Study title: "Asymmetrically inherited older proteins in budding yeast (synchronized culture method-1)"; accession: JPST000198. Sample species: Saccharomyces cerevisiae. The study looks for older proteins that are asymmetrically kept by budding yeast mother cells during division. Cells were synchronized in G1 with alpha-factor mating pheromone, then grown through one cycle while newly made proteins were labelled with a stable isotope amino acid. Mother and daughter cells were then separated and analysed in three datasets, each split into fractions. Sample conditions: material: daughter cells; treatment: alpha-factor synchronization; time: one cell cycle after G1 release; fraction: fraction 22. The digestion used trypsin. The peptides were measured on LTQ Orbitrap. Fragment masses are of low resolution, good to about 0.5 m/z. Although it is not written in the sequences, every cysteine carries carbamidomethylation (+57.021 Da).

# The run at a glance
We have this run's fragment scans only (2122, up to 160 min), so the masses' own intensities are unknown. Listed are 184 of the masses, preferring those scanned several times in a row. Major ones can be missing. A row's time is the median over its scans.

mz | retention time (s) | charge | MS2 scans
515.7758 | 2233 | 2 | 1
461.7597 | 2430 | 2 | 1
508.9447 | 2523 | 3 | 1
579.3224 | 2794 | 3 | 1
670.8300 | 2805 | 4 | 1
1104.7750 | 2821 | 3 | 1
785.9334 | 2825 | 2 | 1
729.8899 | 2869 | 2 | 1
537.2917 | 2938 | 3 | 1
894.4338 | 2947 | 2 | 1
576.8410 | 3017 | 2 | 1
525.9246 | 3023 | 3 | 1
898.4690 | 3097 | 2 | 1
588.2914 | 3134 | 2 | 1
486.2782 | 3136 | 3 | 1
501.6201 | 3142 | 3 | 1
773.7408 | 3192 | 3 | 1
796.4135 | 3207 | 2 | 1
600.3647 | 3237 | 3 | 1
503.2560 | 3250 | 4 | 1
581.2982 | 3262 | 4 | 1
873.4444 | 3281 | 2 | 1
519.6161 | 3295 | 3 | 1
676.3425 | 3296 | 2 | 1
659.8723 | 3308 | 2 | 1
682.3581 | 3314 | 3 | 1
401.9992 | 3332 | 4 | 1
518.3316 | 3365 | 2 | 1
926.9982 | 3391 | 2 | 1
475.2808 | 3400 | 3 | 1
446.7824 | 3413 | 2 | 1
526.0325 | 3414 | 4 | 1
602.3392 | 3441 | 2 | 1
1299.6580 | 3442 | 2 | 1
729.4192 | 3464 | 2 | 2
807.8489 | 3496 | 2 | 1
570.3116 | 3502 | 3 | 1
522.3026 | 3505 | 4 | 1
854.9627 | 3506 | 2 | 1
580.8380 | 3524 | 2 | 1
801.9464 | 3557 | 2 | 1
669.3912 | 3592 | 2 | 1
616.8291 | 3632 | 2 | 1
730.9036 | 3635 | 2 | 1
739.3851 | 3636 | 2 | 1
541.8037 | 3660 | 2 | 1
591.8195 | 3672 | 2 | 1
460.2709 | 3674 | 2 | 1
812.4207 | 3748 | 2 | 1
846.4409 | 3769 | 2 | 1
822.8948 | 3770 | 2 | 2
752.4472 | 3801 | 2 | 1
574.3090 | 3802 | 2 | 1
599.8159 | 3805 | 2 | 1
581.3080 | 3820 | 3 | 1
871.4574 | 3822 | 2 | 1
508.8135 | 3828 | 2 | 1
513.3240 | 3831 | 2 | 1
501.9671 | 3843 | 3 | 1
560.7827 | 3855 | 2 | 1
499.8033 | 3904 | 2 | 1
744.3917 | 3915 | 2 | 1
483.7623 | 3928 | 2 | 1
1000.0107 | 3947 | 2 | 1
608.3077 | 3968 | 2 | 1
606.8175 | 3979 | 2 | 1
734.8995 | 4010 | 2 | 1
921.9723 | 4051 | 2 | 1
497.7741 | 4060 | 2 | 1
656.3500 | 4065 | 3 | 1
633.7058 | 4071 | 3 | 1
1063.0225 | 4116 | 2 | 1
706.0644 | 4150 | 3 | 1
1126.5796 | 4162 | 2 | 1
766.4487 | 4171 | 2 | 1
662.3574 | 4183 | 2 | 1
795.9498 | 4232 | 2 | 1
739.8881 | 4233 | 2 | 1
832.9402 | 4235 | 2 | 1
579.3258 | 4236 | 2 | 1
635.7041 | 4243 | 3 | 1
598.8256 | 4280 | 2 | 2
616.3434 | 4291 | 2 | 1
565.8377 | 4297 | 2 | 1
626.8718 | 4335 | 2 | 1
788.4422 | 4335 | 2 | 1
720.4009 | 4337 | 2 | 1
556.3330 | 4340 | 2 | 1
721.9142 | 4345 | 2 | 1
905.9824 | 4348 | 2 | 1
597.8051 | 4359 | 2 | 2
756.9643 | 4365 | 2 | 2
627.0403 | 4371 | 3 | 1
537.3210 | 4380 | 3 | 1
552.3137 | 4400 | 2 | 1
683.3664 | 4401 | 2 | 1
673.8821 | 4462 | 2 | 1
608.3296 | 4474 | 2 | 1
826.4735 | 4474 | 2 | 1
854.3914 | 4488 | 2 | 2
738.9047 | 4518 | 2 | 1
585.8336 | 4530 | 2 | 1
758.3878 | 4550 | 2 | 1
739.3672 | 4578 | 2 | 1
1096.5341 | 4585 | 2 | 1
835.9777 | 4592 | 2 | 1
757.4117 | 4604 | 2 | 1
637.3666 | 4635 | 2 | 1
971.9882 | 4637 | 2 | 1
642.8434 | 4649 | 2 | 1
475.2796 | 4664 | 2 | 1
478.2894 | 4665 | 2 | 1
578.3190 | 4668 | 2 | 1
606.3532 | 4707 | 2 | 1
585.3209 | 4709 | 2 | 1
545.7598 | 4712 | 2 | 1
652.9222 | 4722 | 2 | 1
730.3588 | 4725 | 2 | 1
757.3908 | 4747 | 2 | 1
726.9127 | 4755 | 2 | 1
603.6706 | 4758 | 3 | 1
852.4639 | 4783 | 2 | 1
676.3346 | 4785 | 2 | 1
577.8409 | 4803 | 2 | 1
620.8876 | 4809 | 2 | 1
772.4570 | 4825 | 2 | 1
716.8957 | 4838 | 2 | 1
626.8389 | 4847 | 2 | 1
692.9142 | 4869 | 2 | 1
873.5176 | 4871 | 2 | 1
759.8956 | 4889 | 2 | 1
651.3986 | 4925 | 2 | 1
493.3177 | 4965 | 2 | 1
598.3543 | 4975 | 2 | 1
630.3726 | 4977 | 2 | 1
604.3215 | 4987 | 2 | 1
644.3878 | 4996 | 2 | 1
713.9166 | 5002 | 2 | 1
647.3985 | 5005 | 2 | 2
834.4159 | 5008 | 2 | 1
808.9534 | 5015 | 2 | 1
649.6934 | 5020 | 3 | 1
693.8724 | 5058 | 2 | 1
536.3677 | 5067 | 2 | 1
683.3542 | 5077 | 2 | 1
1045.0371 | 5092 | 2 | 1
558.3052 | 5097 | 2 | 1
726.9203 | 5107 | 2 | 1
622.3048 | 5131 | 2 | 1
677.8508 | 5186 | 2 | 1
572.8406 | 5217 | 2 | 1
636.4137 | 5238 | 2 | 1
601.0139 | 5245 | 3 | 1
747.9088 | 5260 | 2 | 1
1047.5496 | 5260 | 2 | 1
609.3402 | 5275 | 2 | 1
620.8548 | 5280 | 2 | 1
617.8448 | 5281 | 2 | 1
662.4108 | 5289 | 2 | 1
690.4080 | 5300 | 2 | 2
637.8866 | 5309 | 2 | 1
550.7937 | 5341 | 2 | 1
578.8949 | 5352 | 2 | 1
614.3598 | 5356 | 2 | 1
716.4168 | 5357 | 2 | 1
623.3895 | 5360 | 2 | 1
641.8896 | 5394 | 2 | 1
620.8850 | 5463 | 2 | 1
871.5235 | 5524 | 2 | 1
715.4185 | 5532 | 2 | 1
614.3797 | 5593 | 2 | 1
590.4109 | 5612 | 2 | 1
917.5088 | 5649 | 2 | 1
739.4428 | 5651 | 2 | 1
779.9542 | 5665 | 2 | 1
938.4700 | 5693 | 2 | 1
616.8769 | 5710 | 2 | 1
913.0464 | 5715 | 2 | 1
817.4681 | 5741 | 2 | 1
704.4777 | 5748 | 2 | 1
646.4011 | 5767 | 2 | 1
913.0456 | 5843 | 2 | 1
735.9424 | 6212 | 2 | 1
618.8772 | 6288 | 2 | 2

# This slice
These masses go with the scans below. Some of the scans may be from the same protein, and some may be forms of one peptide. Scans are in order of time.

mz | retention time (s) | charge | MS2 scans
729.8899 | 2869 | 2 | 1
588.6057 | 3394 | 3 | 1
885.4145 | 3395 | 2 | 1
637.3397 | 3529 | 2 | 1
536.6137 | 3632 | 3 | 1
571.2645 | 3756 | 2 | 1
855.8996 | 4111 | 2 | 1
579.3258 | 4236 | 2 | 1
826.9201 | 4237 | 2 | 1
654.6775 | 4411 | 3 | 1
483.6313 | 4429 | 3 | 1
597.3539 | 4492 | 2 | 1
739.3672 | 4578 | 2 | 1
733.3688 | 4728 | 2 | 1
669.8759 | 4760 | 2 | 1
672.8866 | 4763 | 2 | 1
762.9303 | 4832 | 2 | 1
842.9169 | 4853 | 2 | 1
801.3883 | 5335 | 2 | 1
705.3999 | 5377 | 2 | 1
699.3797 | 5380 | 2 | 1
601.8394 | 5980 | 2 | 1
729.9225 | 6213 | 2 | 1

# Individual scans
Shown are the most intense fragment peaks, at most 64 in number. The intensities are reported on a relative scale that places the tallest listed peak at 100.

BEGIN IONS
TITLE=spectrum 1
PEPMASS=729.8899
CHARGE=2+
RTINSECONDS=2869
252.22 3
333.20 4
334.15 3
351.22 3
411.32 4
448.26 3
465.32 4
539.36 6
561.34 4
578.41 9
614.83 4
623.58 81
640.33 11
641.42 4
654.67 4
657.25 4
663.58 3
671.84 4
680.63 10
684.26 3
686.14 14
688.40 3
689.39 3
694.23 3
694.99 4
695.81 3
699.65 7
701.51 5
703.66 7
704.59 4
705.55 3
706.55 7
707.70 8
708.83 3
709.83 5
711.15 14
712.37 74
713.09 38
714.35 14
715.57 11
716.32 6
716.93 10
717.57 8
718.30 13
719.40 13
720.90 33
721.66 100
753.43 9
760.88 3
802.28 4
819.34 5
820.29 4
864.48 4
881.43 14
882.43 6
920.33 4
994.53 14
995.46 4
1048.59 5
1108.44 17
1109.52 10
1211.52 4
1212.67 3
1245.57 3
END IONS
Match: VNHNIQITGAYTK
Probability: 99%
Source protein: Protein SPA2 (SPA2, P23201)
Peak annotations: 623.58 (y11++), 720.90 (parent-H2O++), 1108.44 (y10), 881.43 (y8), 994.53 (y9), 640.33 (y6), 680.63 (y12++), 1109.52 (y10 iso1), 578.41 (b5), 753.43 (y7), 539.36 (y5), 882.43 (y8 iso1), 819.34 (b7), 1048.59 (b10), 864.48 (y8-NH3), 995.46 (y9 iso1), 1211.52 (b11), 641.42 (y6 iso1), 411.32 (y3), 333.20 (b3-H2O), 561.34 (b5-NH3), 689.39 (b6-NH3), 1245.57 (y11), 448.26 (b4-NH3), 351.22 (b3), 688.40 (b6-H2O), 1212.67 (b11 iso1)

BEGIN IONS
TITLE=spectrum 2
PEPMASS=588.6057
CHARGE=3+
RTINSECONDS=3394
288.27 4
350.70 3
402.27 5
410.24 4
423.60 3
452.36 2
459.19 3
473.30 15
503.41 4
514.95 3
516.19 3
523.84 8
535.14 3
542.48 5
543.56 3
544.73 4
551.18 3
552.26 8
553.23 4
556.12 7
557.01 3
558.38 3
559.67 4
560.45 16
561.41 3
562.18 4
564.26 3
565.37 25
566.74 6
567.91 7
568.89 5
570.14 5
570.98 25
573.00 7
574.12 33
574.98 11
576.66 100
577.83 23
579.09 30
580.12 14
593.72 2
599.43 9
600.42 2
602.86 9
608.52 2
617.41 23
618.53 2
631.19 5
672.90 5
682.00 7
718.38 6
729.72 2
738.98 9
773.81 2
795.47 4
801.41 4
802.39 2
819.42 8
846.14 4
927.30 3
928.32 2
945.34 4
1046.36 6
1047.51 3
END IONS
Match: HCGISCMVTTGGTNLR
Probability: 99%
Source protein: ATP-dependent RNA helicase DHH1 (DHH1, P39517)
Peak annotations: 574.12 (b10++), 565.37 (b10-H2O++), 617.41 (y6), 560.45 (y5), 473.30 (b8++), 602.86 (b11++), 599.43 (y6-H2O), 738.98 (b14++), 523.84 (b9++), 819.42 (y8), 1046.36 (b9), 718.38 (y7), 402.27 (y3), 945.34 (b8), 795.47 (b15++), 503.41 (y4), 410.24 (y8++), 288.27 (y2), 561.41 (y5 iso1), 1047.51 (b9 iso1), 600.42 (y6-H2O iso1), 618.53 (y6 iso1)

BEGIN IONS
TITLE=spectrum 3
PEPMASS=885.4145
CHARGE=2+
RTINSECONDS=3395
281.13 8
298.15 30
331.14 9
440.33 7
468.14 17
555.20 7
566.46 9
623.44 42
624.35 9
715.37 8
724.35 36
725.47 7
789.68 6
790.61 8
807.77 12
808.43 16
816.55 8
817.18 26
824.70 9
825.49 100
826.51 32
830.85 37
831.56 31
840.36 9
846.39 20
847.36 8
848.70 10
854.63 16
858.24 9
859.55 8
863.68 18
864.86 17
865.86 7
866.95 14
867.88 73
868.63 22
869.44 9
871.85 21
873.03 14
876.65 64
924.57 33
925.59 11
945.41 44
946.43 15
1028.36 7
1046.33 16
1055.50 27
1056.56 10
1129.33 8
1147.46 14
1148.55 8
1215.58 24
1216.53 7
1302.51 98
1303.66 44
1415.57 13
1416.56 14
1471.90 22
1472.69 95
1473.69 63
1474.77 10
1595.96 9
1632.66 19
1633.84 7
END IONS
Relative to scan 2, this peptide measures about 6.02 Da heavier. The peaks in common include scan 2's b8 and b9. Shifted by that mass: that scan's y5 to 566.46, y6 to 623.44, y7 to 724.35, y8 to 825.49.
Match: HCGISCMVTTGGTNLR[Label:13C(6)]
Probability: 99%
Source protein: ATP-dependent RNA helicase DHH1 (DHH1, P39517)
Peak annotations: 825.49 (y8), 1302.51 (y12), 1472.69 (y14), 876.65 (parent-H2O++), 1473.69 (y14 iso1), 1303.66 (y12 iso1), 945.41 (b8), 623.44 (y6), 724.35 (y7), 924.57 (y9), 826.51 (y8 iso1), 298.15 (b2), 1055.50 (y10), 817.18 (y15++), 1215.58 (y11), 846.39 (b7), 1632.66 (y15), 468.14 (b4), 1046.33 (b9), 946.43 (b8 iso1), 1147.46 (b10), 1416.56 (y13 iso1), 1415.57 (y13), 925.59 (y9 iso1), 1056.56 (y10 iso1), 624.35 (y6 iso1), 566.46 (y5), 847.36 (b7 iso1), 715.37 (b6), 1129.33 (b10-H2O), 1148.55 (b10 iso1), 281.13 (b2-NH3), 555.20 (b5), 1216.53 (y11 iso1), 440.33 (a4), 1028.36 (b9-H2O), 725.47 (y7 iso1), 1633.84 (y15 iso1)

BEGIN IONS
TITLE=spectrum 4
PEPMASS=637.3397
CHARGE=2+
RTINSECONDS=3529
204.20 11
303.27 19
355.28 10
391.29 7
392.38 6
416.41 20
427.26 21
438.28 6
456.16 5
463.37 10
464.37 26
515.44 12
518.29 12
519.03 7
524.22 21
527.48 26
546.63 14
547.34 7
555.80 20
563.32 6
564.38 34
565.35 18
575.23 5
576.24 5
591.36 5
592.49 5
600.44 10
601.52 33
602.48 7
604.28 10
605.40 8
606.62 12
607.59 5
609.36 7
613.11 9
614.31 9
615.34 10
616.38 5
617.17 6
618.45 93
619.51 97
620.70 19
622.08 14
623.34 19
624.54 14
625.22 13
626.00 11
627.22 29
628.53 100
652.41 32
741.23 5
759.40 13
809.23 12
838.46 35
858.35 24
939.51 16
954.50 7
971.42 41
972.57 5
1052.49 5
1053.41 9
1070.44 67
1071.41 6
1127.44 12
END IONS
Match: YGNTWHVIVGK
Probability: 99%
Source protein: Dynein light chain 1, cytoplasmic (DYN2, Q02647)
Peak annotations: 628.53 (parent-H2O++), 1070.44 (b9), 971.42 (b8), 838.46 (y7), 564.38 (b10++), 652.41 (y6), 527.48 (y9++), 858.35 (b7), 555.80 (y10++), 303.27 (y3), 939.51 (y8), 759.40 (b6), 1127.44 (b10), 518.29 (y9-H2O++), 515.44 (y5), 204.20 (y2), 604.28 (b5-H2O), 1053.41 (y9 or b9-NH3), 954.50 (b8-NH3), 1071.41 (b9 iso1), 1052.49 (b9-H2O), 972.57 (b8 iso1), 741.23 (b6-H2O)

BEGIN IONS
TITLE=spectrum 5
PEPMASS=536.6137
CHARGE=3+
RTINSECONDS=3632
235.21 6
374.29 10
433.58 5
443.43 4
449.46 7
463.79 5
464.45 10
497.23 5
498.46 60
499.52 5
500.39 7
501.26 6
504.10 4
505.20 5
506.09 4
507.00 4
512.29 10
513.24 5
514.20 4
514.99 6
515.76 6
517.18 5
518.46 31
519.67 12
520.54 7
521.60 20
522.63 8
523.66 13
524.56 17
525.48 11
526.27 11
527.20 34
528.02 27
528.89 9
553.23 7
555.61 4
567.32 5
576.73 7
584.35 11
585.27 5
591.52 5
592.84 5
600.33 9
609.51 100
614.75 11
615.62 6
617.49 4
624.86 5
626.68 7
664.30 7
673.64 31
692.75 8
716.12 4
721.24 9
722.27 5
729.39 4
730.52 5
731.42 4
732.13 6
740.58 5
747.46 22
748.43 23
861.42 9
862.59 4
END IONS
Match: DFKPPYIYSHVNK
Probability: 99%
Source protein: SWI/SNF global transcription activator complex subunit SWP82 (SWP82, P43554)
Peak annotations: 609.51 (y10++), 498.46 (y12+++), 673.64 (y11++), 748.43 (b6), 747.46 (y6), 584.35 (y5), 512.29 (y8++), 861.42 (b7), 600.33 (y10-H2O++), 235.21 (a2), 497.23 (y4), 624.86 (b10++), 862.59 (b7 iso1)

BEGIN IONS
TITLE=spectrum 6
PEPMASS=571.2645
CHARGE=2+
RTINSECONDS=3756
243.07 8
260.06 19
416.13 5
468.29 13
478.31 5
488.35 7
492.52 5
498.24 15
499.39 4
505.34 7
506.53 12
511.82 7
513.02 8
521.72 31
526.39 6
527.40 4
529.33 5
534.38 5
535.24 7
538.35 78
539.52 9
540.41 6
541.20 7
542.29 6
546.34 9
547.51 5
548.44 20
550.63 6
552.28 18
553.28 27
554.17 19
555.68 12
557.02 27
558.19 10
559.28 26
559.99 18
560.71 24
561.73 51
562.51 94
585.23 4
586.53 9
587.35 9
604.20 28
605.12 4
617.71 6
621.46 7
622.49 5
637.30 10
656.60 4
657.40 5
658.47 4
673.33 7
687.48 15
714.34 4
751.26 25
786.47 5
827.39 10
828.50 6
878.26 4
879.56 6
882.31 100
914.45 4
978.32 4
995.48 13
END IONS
Match: VCMNVPMYK
Probability: 99%
Source protein: Glutamate--cysteine ligase (GSH1, P32477)
Peak annotations: 882.31 (y7), 562.51 (parent-H2O++), 538.35 (y4), 521.72 (y8++), 604.20 (b5), 751.26 (y6), 260.06 (b2), 995.48 (b8), 637.30 (y5), 539.52 (y4 iso1), 505.34 (b4), 673.33 (a6), 978.32 (b8-NH3), 605.12 (b5 iso1)

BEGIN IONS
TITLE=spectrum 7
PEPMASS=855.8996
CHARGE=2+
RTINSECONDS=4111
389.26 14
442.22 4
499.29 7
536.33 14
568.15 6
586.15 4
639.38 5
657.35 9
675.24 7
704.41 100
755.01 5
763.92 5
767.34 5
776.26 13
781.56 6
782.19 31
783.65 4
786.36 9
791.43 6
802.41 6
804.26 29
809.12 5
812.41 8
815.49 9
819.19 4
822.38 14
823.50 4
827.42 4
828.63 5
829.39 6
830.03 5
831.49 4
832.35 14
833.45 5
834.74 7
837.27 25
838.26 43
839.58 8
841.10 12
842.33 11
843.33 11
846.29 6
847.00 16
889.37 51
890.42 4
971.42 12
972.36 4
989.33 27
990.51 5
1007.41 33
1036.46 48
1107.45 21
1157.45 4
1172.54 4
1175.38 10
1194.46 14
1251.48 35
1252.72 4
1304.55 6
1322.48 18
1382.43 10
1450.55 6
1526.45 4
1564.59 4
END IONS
Match: SPGSMGSAFGQPAFGANK
Probability: 99%
Source protein: Nucleoporin NUP42 (NUP42, P49686)
Peak annotations: 704.41 (y7), 889.37 (y9), 1036.46 (y10), 1251.48 (y13), 1007.41 (b11), 804.26 (b9-H2O), 989.33 (b11-H2O), 1107.45 (y11), 1322.48 (b14), 847.00 (parent-H2O++), 832.35 (y8), 536.33 (y5), 1194.46 (y12), 389.26 (y4), 822.38 (b9), 1382.43 (y14), 1175.38 (b13), 657.35 (b8-H2O), 812.41 (y17++), 499.29 (b6-H2O), 675.24 (b8), 1304.55 (b14-H2O), 1450.55 (b16), 990.51 (b11-H2O iso1), 763.92 (y16++), 833.45 (y8 iso1), 1157.45 (b13-H2O), 586.15 (b7-H2O), 890.42 (y9 iso1), 1564.59 (b17), 442.22 (b5-H2O), 1526.45 (y16), 823.50 (b9 iso1)

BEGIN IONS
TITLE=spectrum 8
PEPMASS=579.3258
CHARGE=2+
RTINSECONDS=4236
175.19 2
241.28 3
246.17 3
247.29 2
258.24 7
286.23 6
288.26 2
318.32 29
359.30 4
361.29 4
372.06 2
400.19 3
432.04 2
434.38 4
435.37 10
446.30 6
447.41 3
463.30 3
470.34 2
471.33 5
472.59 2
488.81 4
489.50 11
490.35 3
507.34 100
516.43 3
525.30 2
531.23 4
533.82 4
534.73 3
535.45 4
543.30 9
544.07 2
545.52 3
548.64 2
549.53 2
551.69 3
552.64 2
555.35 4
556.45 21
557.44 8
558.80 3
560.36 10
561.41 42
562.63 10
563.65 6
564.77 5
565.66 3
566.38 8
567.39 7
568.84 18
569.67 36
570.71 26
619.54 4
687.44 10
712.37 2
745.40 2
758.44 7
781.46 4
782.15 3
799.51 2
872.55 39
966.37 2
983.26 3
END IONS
Match: WVNAIQSAIR
Probability: 99%
Source protein: Oxysterol-binding protein homolog 2 (OSH2, Q12451)
Peak annotations: 872.55 (y8), 556.45 (y5-H2O or a5), 687.44 (y6), 566.38 (b5-H2O), 258.24 (a2), 758.44 (y7), 446.30 (y4), 286.23 (b2), 471.33 (b4), 781.46 (b7-H2O), 359.30 (y3), 400.19 (b3), 288.26 (y2), 799.51 (b7), 712.37 (b6), 175.19 (y1)

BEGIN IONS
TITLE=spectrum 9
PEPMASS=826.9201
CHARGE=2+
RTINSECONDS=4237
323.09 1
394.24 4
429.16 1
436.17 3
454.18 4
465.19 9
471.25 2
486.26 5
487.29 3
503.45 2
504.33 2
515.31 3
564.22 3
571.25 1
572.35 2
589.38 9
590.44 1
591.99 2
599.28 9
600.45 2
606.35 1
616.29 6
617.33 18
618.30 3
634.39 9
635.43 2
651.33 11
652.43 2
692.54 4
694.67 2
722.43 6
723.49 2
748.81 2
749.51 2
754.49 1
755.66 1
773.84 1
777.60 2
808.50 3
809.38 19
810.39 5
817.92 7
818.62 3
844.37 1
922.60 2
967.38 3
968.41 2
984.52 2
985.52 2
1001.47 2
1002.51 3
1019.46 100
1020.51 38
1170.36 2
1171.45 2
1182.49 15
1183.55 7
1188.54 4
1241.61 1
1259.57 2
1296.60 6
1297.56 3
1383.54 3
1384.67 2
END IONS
Match: VGLSNYPLSASVACSK
Probability: 99%
Source protein: Ribosomal RNA small subunit methyltransferase NEP1 (EMG1, Q06287)
Peak annotations: 1019.46 (y10), 1020.51 (y10 iso1), 809.38 (y8), 617.33 (b6-NH3), 1182.49 (y11), 651.33 (y6), 465.19 (y4), 634.39 (b6), 817.92 (parent-H2O++), 1183.55 (y11 iso1), 1296.60 (y12), 616.29 (b6-H2O), 722.43 (y7), 810.39 (y8 iso1), 454.18 (b5-NH3), 394.24 (y3), 692.54 (y13++), 1188.54 (b12), 1297.56 (y12 iso1), 564.22 (y5), 618.30 (b6-NH3 iso1), 1383.54 (y13), 652.43 (y6 iso1), 1001.47 (y10-H2O), 1259.57 (b13), 748.81 (y14++), 471.25 (b5), 1384.67 (y13 iso1), 635.43 (b6 iso1), 984.52 (b10-H2O), 723.49 (y7 iso1), 1241.61 (b13-H2O)

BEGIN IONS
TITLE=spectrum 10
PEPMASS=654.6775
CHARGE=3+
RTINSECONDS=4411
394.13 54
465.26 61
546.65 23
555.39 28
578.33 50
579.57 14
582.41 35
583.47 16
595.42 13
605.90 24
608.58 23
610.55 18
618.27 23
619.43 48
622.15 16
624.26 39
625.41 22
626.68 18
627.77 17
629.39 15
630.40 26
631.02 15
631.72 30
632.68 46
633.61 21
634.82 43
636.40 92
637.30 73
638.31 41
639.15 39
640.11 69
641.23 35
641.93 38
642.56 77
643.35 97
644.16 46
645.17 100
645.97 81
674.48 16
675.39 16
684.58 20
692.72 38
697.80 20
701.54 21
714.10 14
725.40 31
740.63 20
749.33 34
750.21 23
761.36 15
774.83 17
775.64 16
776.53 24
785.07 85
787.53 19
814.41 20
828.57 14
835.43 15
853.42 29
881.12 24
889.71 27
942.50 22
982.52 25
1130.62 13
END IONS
Match: LAQKPNTNLEQFIASCK
Probability: 99%
Source protein: Pre-mRNA-splicing factor ATP-dependent RNA helicase PRP16 (PRP16, P15938)
Peak annotations: 785.07 (b14++), 465.26 (y4), 394.13 (y3), 578.33 (y5), 619.43 (b11++), 692.72 (b12++), 749.33 (b13++), 725.40 (y6), 853.42 (y7), 555.39 (b10++), 889.71 (y15++), 982.52 (y8), 740.63 (b13-H2O++), 610.55 (b11-H2O++), 761.36 (y13++), 835.43 (y7-H2O), 828.57 (b15++)

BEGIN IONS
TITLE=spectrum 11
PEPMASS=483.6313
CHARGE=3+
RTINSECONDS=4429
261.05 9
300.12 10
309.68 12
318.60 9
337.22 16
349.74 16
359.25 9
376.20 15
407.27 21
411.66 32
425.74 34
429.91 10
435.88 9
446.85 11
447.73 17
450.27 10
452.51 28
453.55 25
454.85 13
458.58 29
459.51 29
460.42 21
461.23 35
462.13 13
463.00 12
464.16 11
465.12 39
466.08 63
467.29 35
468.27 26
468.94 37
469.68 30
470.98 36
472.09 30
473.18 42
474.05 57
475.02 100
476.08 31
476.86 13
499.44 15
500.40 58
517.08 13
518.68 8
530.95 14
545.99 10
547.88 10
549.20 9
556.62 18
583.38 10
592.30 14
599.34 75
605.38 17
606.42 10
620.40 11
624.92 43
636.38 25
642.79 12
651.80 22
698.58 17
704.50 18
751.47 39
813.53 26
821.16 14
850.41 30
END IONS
Match: K[Label:13C(6)]TVTSLDVVYALK[Label:13C(6)]
Probability: 99%
Source protein: Histone H4 (HHF1, P02309)
Peak annotations: 599.34 (y5), 500.40 (y4), 751.47 (b7), 425.74 (b8++), 850.41 (b8), 813.53 (y7), 636.38 (b6), 407.27 (y7++), 349.74 (y6++), 337.22 (y3), 376.20 (b7++), 592.30 (b11++)

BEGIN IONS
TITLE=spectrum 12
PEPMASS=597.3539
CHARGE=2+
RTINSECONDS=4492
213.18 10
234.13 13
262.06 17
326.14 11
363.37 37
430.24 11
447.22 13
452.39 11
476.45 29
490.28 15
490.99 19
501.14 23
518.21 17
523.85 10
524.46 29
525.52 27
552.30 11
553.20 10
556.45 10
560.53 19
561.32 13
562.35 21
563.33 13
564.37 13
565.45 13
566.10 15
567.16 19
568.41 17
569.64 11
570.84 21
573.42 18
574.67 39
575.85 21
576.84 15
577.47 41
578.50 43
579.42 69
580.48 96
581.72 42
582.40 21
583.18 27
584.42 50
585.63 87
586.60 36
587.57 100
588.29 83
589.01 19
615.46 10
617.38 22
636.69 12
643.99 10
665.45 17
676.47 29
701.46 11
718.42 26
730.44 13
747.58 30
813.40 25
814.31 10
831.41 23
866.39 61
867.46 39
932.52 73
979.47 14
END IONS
Match: NFGGAAVTIPLK[Label:13C(6)]
Probability: 99%
Source protein: Pentafunctional AROM polypeptide (ARO1, P08566)
Peak annotations: 588.29 (parent-H2O++), 932.52 (y10), 577.47 (y5), 363.37 (y3), 747.58 (y7), 476.45 (y4), 676.47 (y6), 718.42 (b8), 813.40 (b9-H2O), 831.41 (b9), 617.38 (b7), 518.21 (b6), 262.06 (b2), 447.22 (b5), 234.13 (a2), 430.24 (b5-NH3), 814.31 (b9-H2O iso1)

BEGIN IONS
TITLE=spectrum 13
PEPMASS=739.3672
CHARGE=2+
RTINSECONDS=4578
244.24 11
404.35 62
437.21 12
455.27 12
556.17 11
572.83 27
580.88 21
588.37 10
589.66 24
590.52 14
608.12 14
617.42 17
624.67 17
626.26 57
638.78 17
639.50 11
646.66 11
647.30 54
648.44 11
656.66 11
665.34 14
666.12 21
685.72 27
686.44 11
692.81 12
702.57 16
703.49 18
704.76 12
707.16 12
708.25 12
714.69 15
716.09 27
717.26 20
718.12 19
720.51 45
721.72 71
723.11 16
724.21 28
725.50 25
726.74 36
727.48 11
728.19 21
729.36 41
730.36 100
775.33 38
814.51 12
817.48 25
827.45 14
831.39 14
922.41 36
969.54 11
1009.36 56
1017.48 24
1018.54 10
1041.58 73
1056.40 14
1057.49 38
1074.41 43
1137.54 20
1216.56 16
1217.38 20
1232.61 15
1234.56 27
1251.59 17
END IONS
Match: LLNQSFQGWCPK
Probability: 99%
Source protein: ATP-dependent RNA helicase DBP6 (DBP6, P53734)
Peak annotations: 730.36 (parent-H2O++), 404.35 (y3), 626.26 (y10++), 1009.36 (y8), 647.30 (y5), 1074.41 (b9), 1057.49 (b9-NH3), 775.33 (y6), 922.41 (y7), 1234.56 (b10), 1137.54 (y9), 703.49 (b6), 1251.59 (y10), 1216.56 (b10-H2O), 831.39 (b7), 244.24 (y2), 556.17 (b5), 648.44 (y5 iso1)

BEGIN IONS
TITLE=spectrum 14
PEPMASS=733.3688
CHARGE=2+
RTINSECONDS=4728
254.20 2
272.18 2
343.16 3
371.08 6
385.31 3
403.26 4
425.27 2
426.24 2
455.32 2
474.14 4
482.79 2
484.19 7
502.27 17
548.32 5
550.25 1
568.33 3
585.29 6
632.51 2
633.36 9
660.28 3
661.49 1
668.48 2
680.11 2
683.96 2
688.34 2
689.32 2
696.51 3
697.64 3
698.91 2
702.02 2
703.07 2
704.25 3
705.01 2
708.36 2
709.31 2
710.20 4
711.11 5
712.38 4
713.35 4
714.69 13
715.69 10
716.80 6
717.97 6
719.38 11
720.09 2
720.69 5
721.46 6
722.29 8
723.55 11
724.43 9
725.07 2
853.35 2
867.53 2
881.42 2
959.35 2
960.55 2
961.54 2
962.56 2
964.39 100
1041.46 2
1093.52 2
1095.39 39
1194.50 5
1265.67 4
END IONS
Match: VTAVMPYLCYSR[Label:13C(6)]
Probability: 99%
Source protein: Ribose-phosphate pyrophosphokinase 5 (PRS5, Q12265)
Peak annotations: 964.39 (y7), 1095.39 (y8), 502.27 (b5), 633.36 (y10++), 484.19 (b5-H2O), 371.08 (b4), 1194.50 (y9), 548.32 (y8++), 1265.67 (y10), 343.16 (a4), 704.25 (y5), 254.20 (b3-H2O), 867.53 (y6)

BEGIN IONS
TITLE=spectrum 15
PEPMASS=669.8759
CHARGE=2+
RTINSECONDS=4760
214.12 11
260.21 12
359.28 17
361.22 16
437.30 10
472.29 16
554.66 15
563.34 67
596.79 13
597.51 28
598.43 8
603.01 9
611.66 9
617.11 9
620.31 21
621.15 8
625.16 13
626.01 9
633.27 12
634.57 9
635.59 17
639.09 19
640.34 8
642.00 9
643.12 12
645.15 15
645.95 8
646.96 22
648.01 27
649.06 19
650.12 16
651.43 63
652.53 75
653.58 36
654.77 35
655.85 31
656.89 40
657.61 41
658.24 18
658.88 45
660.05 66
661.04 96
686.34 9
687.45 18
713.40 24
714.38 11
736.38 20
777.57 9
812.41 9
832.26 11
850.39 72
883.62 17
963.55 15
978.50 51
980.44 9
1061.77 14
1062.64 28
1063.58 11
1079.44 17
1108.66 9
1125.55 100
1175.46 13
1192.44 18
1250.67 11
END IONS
Match: VNFQNTYIVLK
Probability: 99%
Source protein: tRNA (uracil-O(2)-)-methyltransferase (TRM44, Q02648)
Peak annotations: 1125.55 (y9), 661.04 (parent-H2O++), 850.39 (y7), 563.34 (y9++), 978.50 (y8), 620.31 (y10++), 736.38 (y6), 1192.44 (b10), 359.28 (y3), 1079.44 (b9), 361.22 (b3), 472.29 (y4), 1175.46 (b10-NH3), 260.21 (y2), 214.12 (b2), 686.34 (b6-H2O), 980.44 (b8)

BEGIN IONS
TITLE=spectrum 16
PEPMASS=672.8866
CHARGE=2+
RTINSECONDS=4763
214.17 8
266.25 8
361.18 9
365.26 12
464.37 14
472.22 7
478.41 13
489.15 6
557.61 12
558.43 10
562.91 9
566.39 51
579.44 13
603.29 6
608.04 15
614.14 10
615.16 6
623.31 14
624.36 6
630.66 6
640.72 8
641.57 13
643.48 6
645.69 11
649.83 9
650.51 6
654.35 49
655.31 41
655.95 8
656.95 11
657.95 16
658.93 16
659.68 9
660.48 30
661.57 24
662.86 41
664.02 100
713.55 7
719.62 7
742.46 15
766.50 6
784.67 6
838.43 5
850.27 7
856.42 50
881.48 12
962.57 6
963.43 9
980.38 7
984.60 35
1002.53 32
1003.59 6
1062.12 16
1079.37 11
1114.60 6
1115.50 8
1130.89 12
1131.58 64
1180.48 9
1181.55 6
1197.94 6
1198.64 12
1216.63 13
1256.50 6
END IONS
Compared with scan 15, the neutral mass is about 6.02 Da heavier. Recurring here: scan 15's b2, b3, b8 and b9. Moved by the same mass: scan 15's y2 to 266.25, y3 to 365.26, y4 to 478.41, y6 to 742.46, y7 to 856.42.
Match: VNFQNTYIVLK[Label:13C(6)]
Probability: 99%
Source protein: tRNA (uracil-O(2)-)-methyltransferase (TRM44, Q02648)
Peak annotations: 664.02 (parent-H2O++), 1131.58 (y9), 566.39 (y9++), 856.42 (y7), 984.60 (y8), 742.46 (y6), 623.31 (y10++ or y5-H2O), 478.41 (y4), 641.57 (y5), 365.26 (y3), 1079.37 (b9), 963.43 (b8-NH3), 361.18 (b3), 266.25 (y2), 214.17 (b2), 980.38 (b8), 850.27 (b7-NH3), 472.22 (b4-NH3), 489.15 (b4), 603.29 (b5), 962.57 (b8-H2O), 1114.60 (y9-NH3), 838.43 (y7-H2O)

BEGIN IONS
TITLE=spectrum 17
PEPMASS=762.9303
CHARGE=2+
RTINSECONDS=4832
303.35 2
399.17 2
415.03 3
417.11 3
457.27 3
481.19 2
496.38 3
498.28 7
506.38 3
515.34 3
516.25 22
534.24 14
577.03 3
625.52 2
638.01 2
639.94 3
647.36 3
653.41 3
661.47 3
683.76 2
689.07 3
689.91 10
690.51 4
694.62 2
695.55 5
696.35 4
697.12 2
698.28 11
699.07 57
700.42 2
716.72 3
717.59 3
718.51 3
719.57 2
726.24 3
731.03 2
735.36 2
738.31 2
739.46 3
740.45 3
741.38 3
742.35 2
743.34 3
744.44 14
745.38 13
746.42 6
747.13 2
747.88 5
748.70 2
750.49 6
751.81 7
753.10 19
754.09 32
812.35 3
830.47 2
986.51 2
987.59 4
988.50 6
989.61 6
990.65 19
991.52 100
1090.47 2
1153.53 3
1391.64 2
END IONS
Match: FVTSVPQAPLQGFK[Label:13C(6)]
Probability: 65%
Source protein: E3 ubiquitin-protein ligase HUL5 (HUL5, P53119), if the peptide is right
Peak annotations: 991.52 (y9), 754.09 (parent-H2O++), 516.25 (b5-H2O), 534.24 (b5), 695.55 (y6), 741.38 (b7-H2O), 496.38 (y9++), 639.94 (y12++), 812.35 (b8-H2O), 506.38 (a5), 417.11 (b4-H2O), 830.47 (b8), 1090.47 (y10)

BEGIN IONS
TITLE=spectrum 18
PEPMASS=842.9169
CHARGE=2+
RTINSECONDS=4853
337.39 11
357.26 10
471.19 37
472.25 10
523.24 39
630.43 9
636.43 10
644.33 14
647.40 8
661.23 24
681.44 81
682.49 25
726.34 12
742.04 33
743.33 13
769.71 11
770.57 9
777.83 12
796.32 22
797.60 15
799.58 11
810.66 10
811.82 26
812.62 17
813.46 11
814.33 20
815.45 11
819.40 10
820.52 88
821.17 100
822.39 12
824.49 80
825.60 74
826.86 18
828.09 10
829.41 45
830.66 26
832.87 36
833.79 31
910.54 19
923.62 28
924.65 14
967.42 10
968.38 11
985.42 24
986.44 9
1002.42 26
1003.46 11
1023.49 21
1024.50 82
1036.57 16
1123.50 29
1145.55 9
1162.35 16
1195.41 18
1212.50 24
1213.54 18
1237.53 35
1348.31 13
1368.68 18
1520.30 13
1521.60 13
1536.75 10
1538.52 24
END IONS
Match: TTNMNVNNCIWALK[Label:13C(6)]
Probability: 99%
Source protein: Mediator of RNA polymerase II transcription subunit 14 (RGR1, P19263)
Peak annotations: 1024.50 (y8), 523.24 (y4), 1237.53 (y10), 742.04 (y12++), 1123.50 (y9), 661.23 (b6), 796.32 (y6), 910.54 (y7), 1368.68 (y11), 1162.35 (b10), 636.43 (y5)

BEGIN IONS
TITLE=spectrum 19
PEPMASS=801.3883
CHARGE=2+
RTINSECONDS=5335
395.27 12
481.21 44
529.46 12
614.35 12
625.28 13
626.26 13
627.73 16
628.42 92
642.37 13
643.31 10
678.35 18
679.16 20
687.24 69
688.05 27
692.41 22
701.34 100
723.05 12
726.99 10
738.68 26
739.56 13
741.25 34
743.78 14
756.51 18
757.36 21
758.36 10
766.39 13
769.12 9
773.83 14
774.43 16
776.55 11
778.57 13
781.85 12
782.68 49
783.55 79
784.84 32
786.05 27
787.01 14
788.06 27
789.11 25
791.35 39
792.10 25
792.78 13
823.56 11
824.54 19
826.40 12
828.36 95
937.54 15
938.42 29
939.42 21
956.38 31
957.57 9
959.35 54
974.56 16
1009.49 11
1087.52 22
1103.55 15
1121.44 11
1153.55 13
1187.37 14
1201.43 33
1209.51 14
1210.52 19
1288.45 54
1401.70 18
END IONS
Match: SLLSNQMSIFCSSK
Probability: 99%
Source protein: Intermembrane lipid transfer protein VPS13 (VPS13, Q07878)
Peak annotations: 701.34 (y12++), 828.36 (y7), 628.42 (y5), 959.35 (y8), 1288.45 (y11), 481.21 (y4), 741.25 (y6), 1201.43 (y10), 956.38 (b9-H2O), 1087.52 (y9), 757.36 (b7-NH3), 1401.70 (y12), 774.43 (b7), 974.56 (b9), 1103.55 (b10-H2O), 625.28 (b6-H2O), 1121.44 (b10), 758.36 (b7-NH3 iso1), 957.57 (b9-H2O iso1)

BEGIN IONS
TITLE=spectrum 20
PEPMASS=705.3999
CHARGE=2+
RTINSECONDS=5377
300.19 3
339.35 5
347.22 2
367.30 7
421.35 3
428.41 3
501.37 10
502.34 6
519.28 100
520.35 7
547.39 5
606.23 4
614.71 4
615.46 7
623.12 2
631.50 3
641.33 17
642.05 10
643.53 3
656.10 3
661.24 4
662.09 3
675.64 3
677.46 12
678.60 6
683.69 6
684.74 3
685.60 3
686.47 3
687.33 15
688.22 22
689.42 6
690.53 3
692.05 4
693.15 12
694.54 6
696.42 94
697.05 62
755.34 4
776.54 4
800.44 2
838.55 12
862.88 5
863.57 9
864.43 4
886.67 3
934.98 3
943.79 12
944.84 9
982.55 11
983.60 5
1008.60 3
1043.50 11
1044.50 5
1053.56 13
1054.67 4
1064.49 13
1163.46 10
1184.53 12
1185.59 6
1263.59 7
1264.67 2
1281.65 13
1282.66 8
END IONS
Match: no confident match

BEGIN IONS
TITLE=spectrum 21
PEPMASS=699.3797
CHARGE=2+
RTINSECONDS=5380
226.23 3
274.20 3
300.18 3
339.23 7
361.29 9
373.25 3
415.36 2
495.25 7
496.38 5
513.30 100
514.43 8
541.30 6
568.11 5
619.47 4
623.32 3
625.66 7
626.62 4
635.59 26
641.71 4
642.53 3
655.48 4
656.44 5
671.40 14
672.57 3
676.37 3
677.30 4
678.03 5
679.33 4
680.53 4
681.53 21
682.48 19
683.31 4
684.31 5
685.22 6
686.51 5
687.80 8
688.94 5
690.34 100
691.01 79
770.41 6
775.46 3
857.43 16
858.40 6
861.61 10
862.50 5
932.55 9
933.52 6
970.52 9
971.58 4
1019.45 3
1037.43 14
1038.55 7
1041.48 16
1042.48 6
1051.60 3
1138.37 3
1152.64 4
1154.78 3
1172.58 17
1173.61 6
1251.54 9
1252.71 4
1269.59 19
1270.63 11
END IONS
Match: KPMALSFFDTLK
Probability: 99%
Source protein: Methylthioribulose-1-phosphate dehydratase (MDE1, P47095)
Peak annotations: 513.30 (a5), 690.34 (parent-H2O++), 635.59 (y11++), 1269.59 (y11), 1172.58 (y10), 1041.48 (y9), 857.43 (y7), 1037.43 (b9), 1270.63 (y11 iso1), 1251.54 (b11), 970.52 (y8), 361.29 (y3), 339.23 (b3-H2O), 1038.55 (b9 iso1), 541.30 (b5), 1042.48 (y9 iso1), 858.40 (y7 iso1), 1173.61 (y10 iso1), 770.41 (y6), 971.58 (y8 iso1), 775.46 (b7), 1138.37 (b10), 226.23 (b2), 623.32 (y5), 1019.45 (b9-H2O)

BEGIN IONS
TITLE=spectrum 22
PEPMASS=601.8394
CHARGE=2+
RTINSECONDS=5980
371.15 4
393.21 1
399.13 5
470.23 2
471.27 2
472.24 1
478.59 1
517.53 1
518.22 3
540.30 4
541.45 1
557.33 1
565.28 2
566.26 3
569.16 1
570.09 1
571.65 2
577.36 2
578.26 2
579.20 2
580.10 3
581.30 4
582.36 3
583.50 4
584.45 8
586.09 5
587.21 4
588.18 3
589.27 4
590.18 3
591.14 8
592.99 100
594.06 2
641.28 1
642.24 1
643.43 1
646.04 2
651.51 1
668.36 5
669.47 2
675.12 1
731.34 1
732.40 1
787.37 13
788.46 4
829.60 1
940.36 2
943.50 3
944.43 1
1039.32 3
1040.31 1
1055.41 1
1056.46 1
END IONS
Match: MQRNSLVNIK
Probability: 95%
Source protein: Aurora kinase (IPL1, P38991)
Peak annotations: 592.99 (parent-H2O++), 787.37 (y7), 399.13 (b3-NH3), 589.27 (a5), 788.46 (y7 iso1)

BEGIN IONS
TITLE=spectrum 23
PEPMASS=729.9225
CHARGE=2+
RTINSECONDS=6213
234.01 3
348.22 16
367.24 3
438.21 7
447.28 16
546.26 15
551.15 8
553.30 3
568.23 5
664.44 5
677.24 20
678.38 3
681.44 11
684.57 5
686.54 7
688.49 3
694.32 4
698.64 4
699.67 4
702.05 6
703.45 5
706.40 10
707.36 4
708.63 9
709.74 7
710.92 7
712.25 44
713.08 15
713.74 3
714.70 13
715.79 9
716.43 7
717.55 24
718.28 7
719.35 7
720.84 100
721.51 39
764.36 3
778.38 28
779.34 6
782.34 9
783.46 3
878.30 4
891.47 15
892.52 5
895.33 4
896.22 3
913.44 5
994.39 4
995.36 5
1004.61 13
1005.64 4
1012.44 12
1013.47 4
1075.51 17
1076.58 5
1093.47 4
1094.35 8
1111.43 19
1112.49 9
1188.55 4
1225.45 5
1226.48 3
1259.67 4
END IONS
Match: QAAIALLTMVVNSK
Probability: 99%
Source protein: Nuclear cap-binding protein complex subunit 1 (STO1, P34160)
Peak annotations: 720.84 (parent-H2O++), 778.38 (y7), 677.24 (y6), 1111.43 (b11), 1075.51 (y10), 447.28 (y4), 348.22 (y3), 891.47 (y8), 546.26 (y5), 1004.61 (y9), 1012.44 (b10), 681.44 (b7), 782.34 (b8), 1112.49 (b11 iso1), 551.15 (b6-NH3), 438.21 (b5-NH3), 779.34 (y7 iso1), 913.44 (b9), 1076.58 (y10 iso1), 1225.45 (b12), 664.44 (b7-NH3), 892.52 (y8 iso1), 568.23 (b6), 1013.47 (b10 iso1), 895.33 (b9-H2O), 1259.67 (y12), 1093.47 (b11-H2O), 1188.55 (y11), 1005.64 (y9 iso1), 994.39 (b10-H2O), 764.36 (b8-H2O), 367.24 (b4-NH3), 678.38 (y6 iso1), 234.01 (y2), 783.46 (b8 iso1), 1226.48 (b12 iso1)

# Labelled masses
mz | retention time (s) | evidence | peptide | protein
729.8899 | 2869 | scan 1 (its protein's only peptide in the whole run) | VNHNIQITGAYTK | SPA2 (rests on one peptide)
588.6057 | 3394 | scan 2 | HCGISCMVTTGGTNLR | DHH1
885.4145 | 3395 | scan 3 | HCGISCMVTTGGTNLR[Label:13C(6)] | DHH1
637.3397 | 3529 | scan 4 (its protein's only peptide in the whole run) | YGNTWHVIVGK | DYN2 (rests on one peptide)
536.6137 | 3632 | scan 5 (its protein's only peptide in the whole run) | DFKPPYIYSHVNK | SWP82 (rests on one peptide)
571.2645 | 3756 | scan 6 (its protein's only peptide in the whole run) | VCMNVPMYK | GSH1 (rests on one peptide)
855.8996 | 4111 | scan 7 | SPGSMGSAFGQPAFGANK | NUP42
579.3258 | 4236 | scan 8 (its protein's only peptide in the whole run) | WVNAIQSAIR | OSH2 (rests on one peptide)
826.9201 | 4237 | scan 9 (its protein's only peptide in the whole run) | VGLSNYPLSASVACSK | EMG1 (rests on one peptide)
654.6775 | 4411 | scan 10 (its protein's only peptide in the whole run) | LAQKPNTNLEQFIASCK | PRP16 (rests on one peptide)
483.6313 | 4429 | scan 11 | K[Label:13C(6)]TVTSLDVVYALK[Label:13C(6)] | HHF1
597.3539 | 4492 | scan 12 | NFGGAAVTIPLK[Label:13C(6)] | ARO1
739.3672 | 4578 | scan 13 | LLNQSFQGWCPK | DBP6
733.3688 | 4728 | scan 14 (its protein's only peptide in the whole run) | VTAVMPYLCYSR[Label:13C(6)] | PRS5 (rests on one peptide)
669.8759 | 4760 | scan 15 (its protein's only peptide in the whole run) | VNFQNTYIVLK | TRM44 (rests on one peptide)
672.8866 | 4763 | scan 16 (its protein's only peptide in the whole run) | VNFQNTYIVLK[Label:13C(6)] | TRM44 (rests on one peptide)
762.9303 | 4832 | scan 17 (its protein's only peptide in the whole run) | FVTSVPQAPLQGFK[Label:13C(6)] (uncertain) | HUL5, if the peptide is right (rests on one peptide)
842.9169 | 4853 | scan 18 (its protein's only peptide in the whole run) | TTNMNVNNCIWALK[Label:13C(6)] | RGR1 (rests on one peptide)
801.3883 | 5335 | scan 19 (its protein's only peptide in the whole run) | SLLSNQMSIFCSSK | VPS13 (rests on one peptide)
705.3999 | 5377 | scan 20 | unknown | -
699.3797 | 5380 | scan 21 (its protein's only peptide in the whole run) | KPMALSFFDTLK | MDE1 (rests on one peptide)
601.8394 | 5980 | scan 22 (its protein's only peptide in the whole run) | MQRNSLVNIK | IPL1 (rests on one peptide)
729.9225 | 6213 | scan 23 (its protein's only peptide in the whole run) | QAAIALLTMVVNSK | STO1 (rests on one peptide)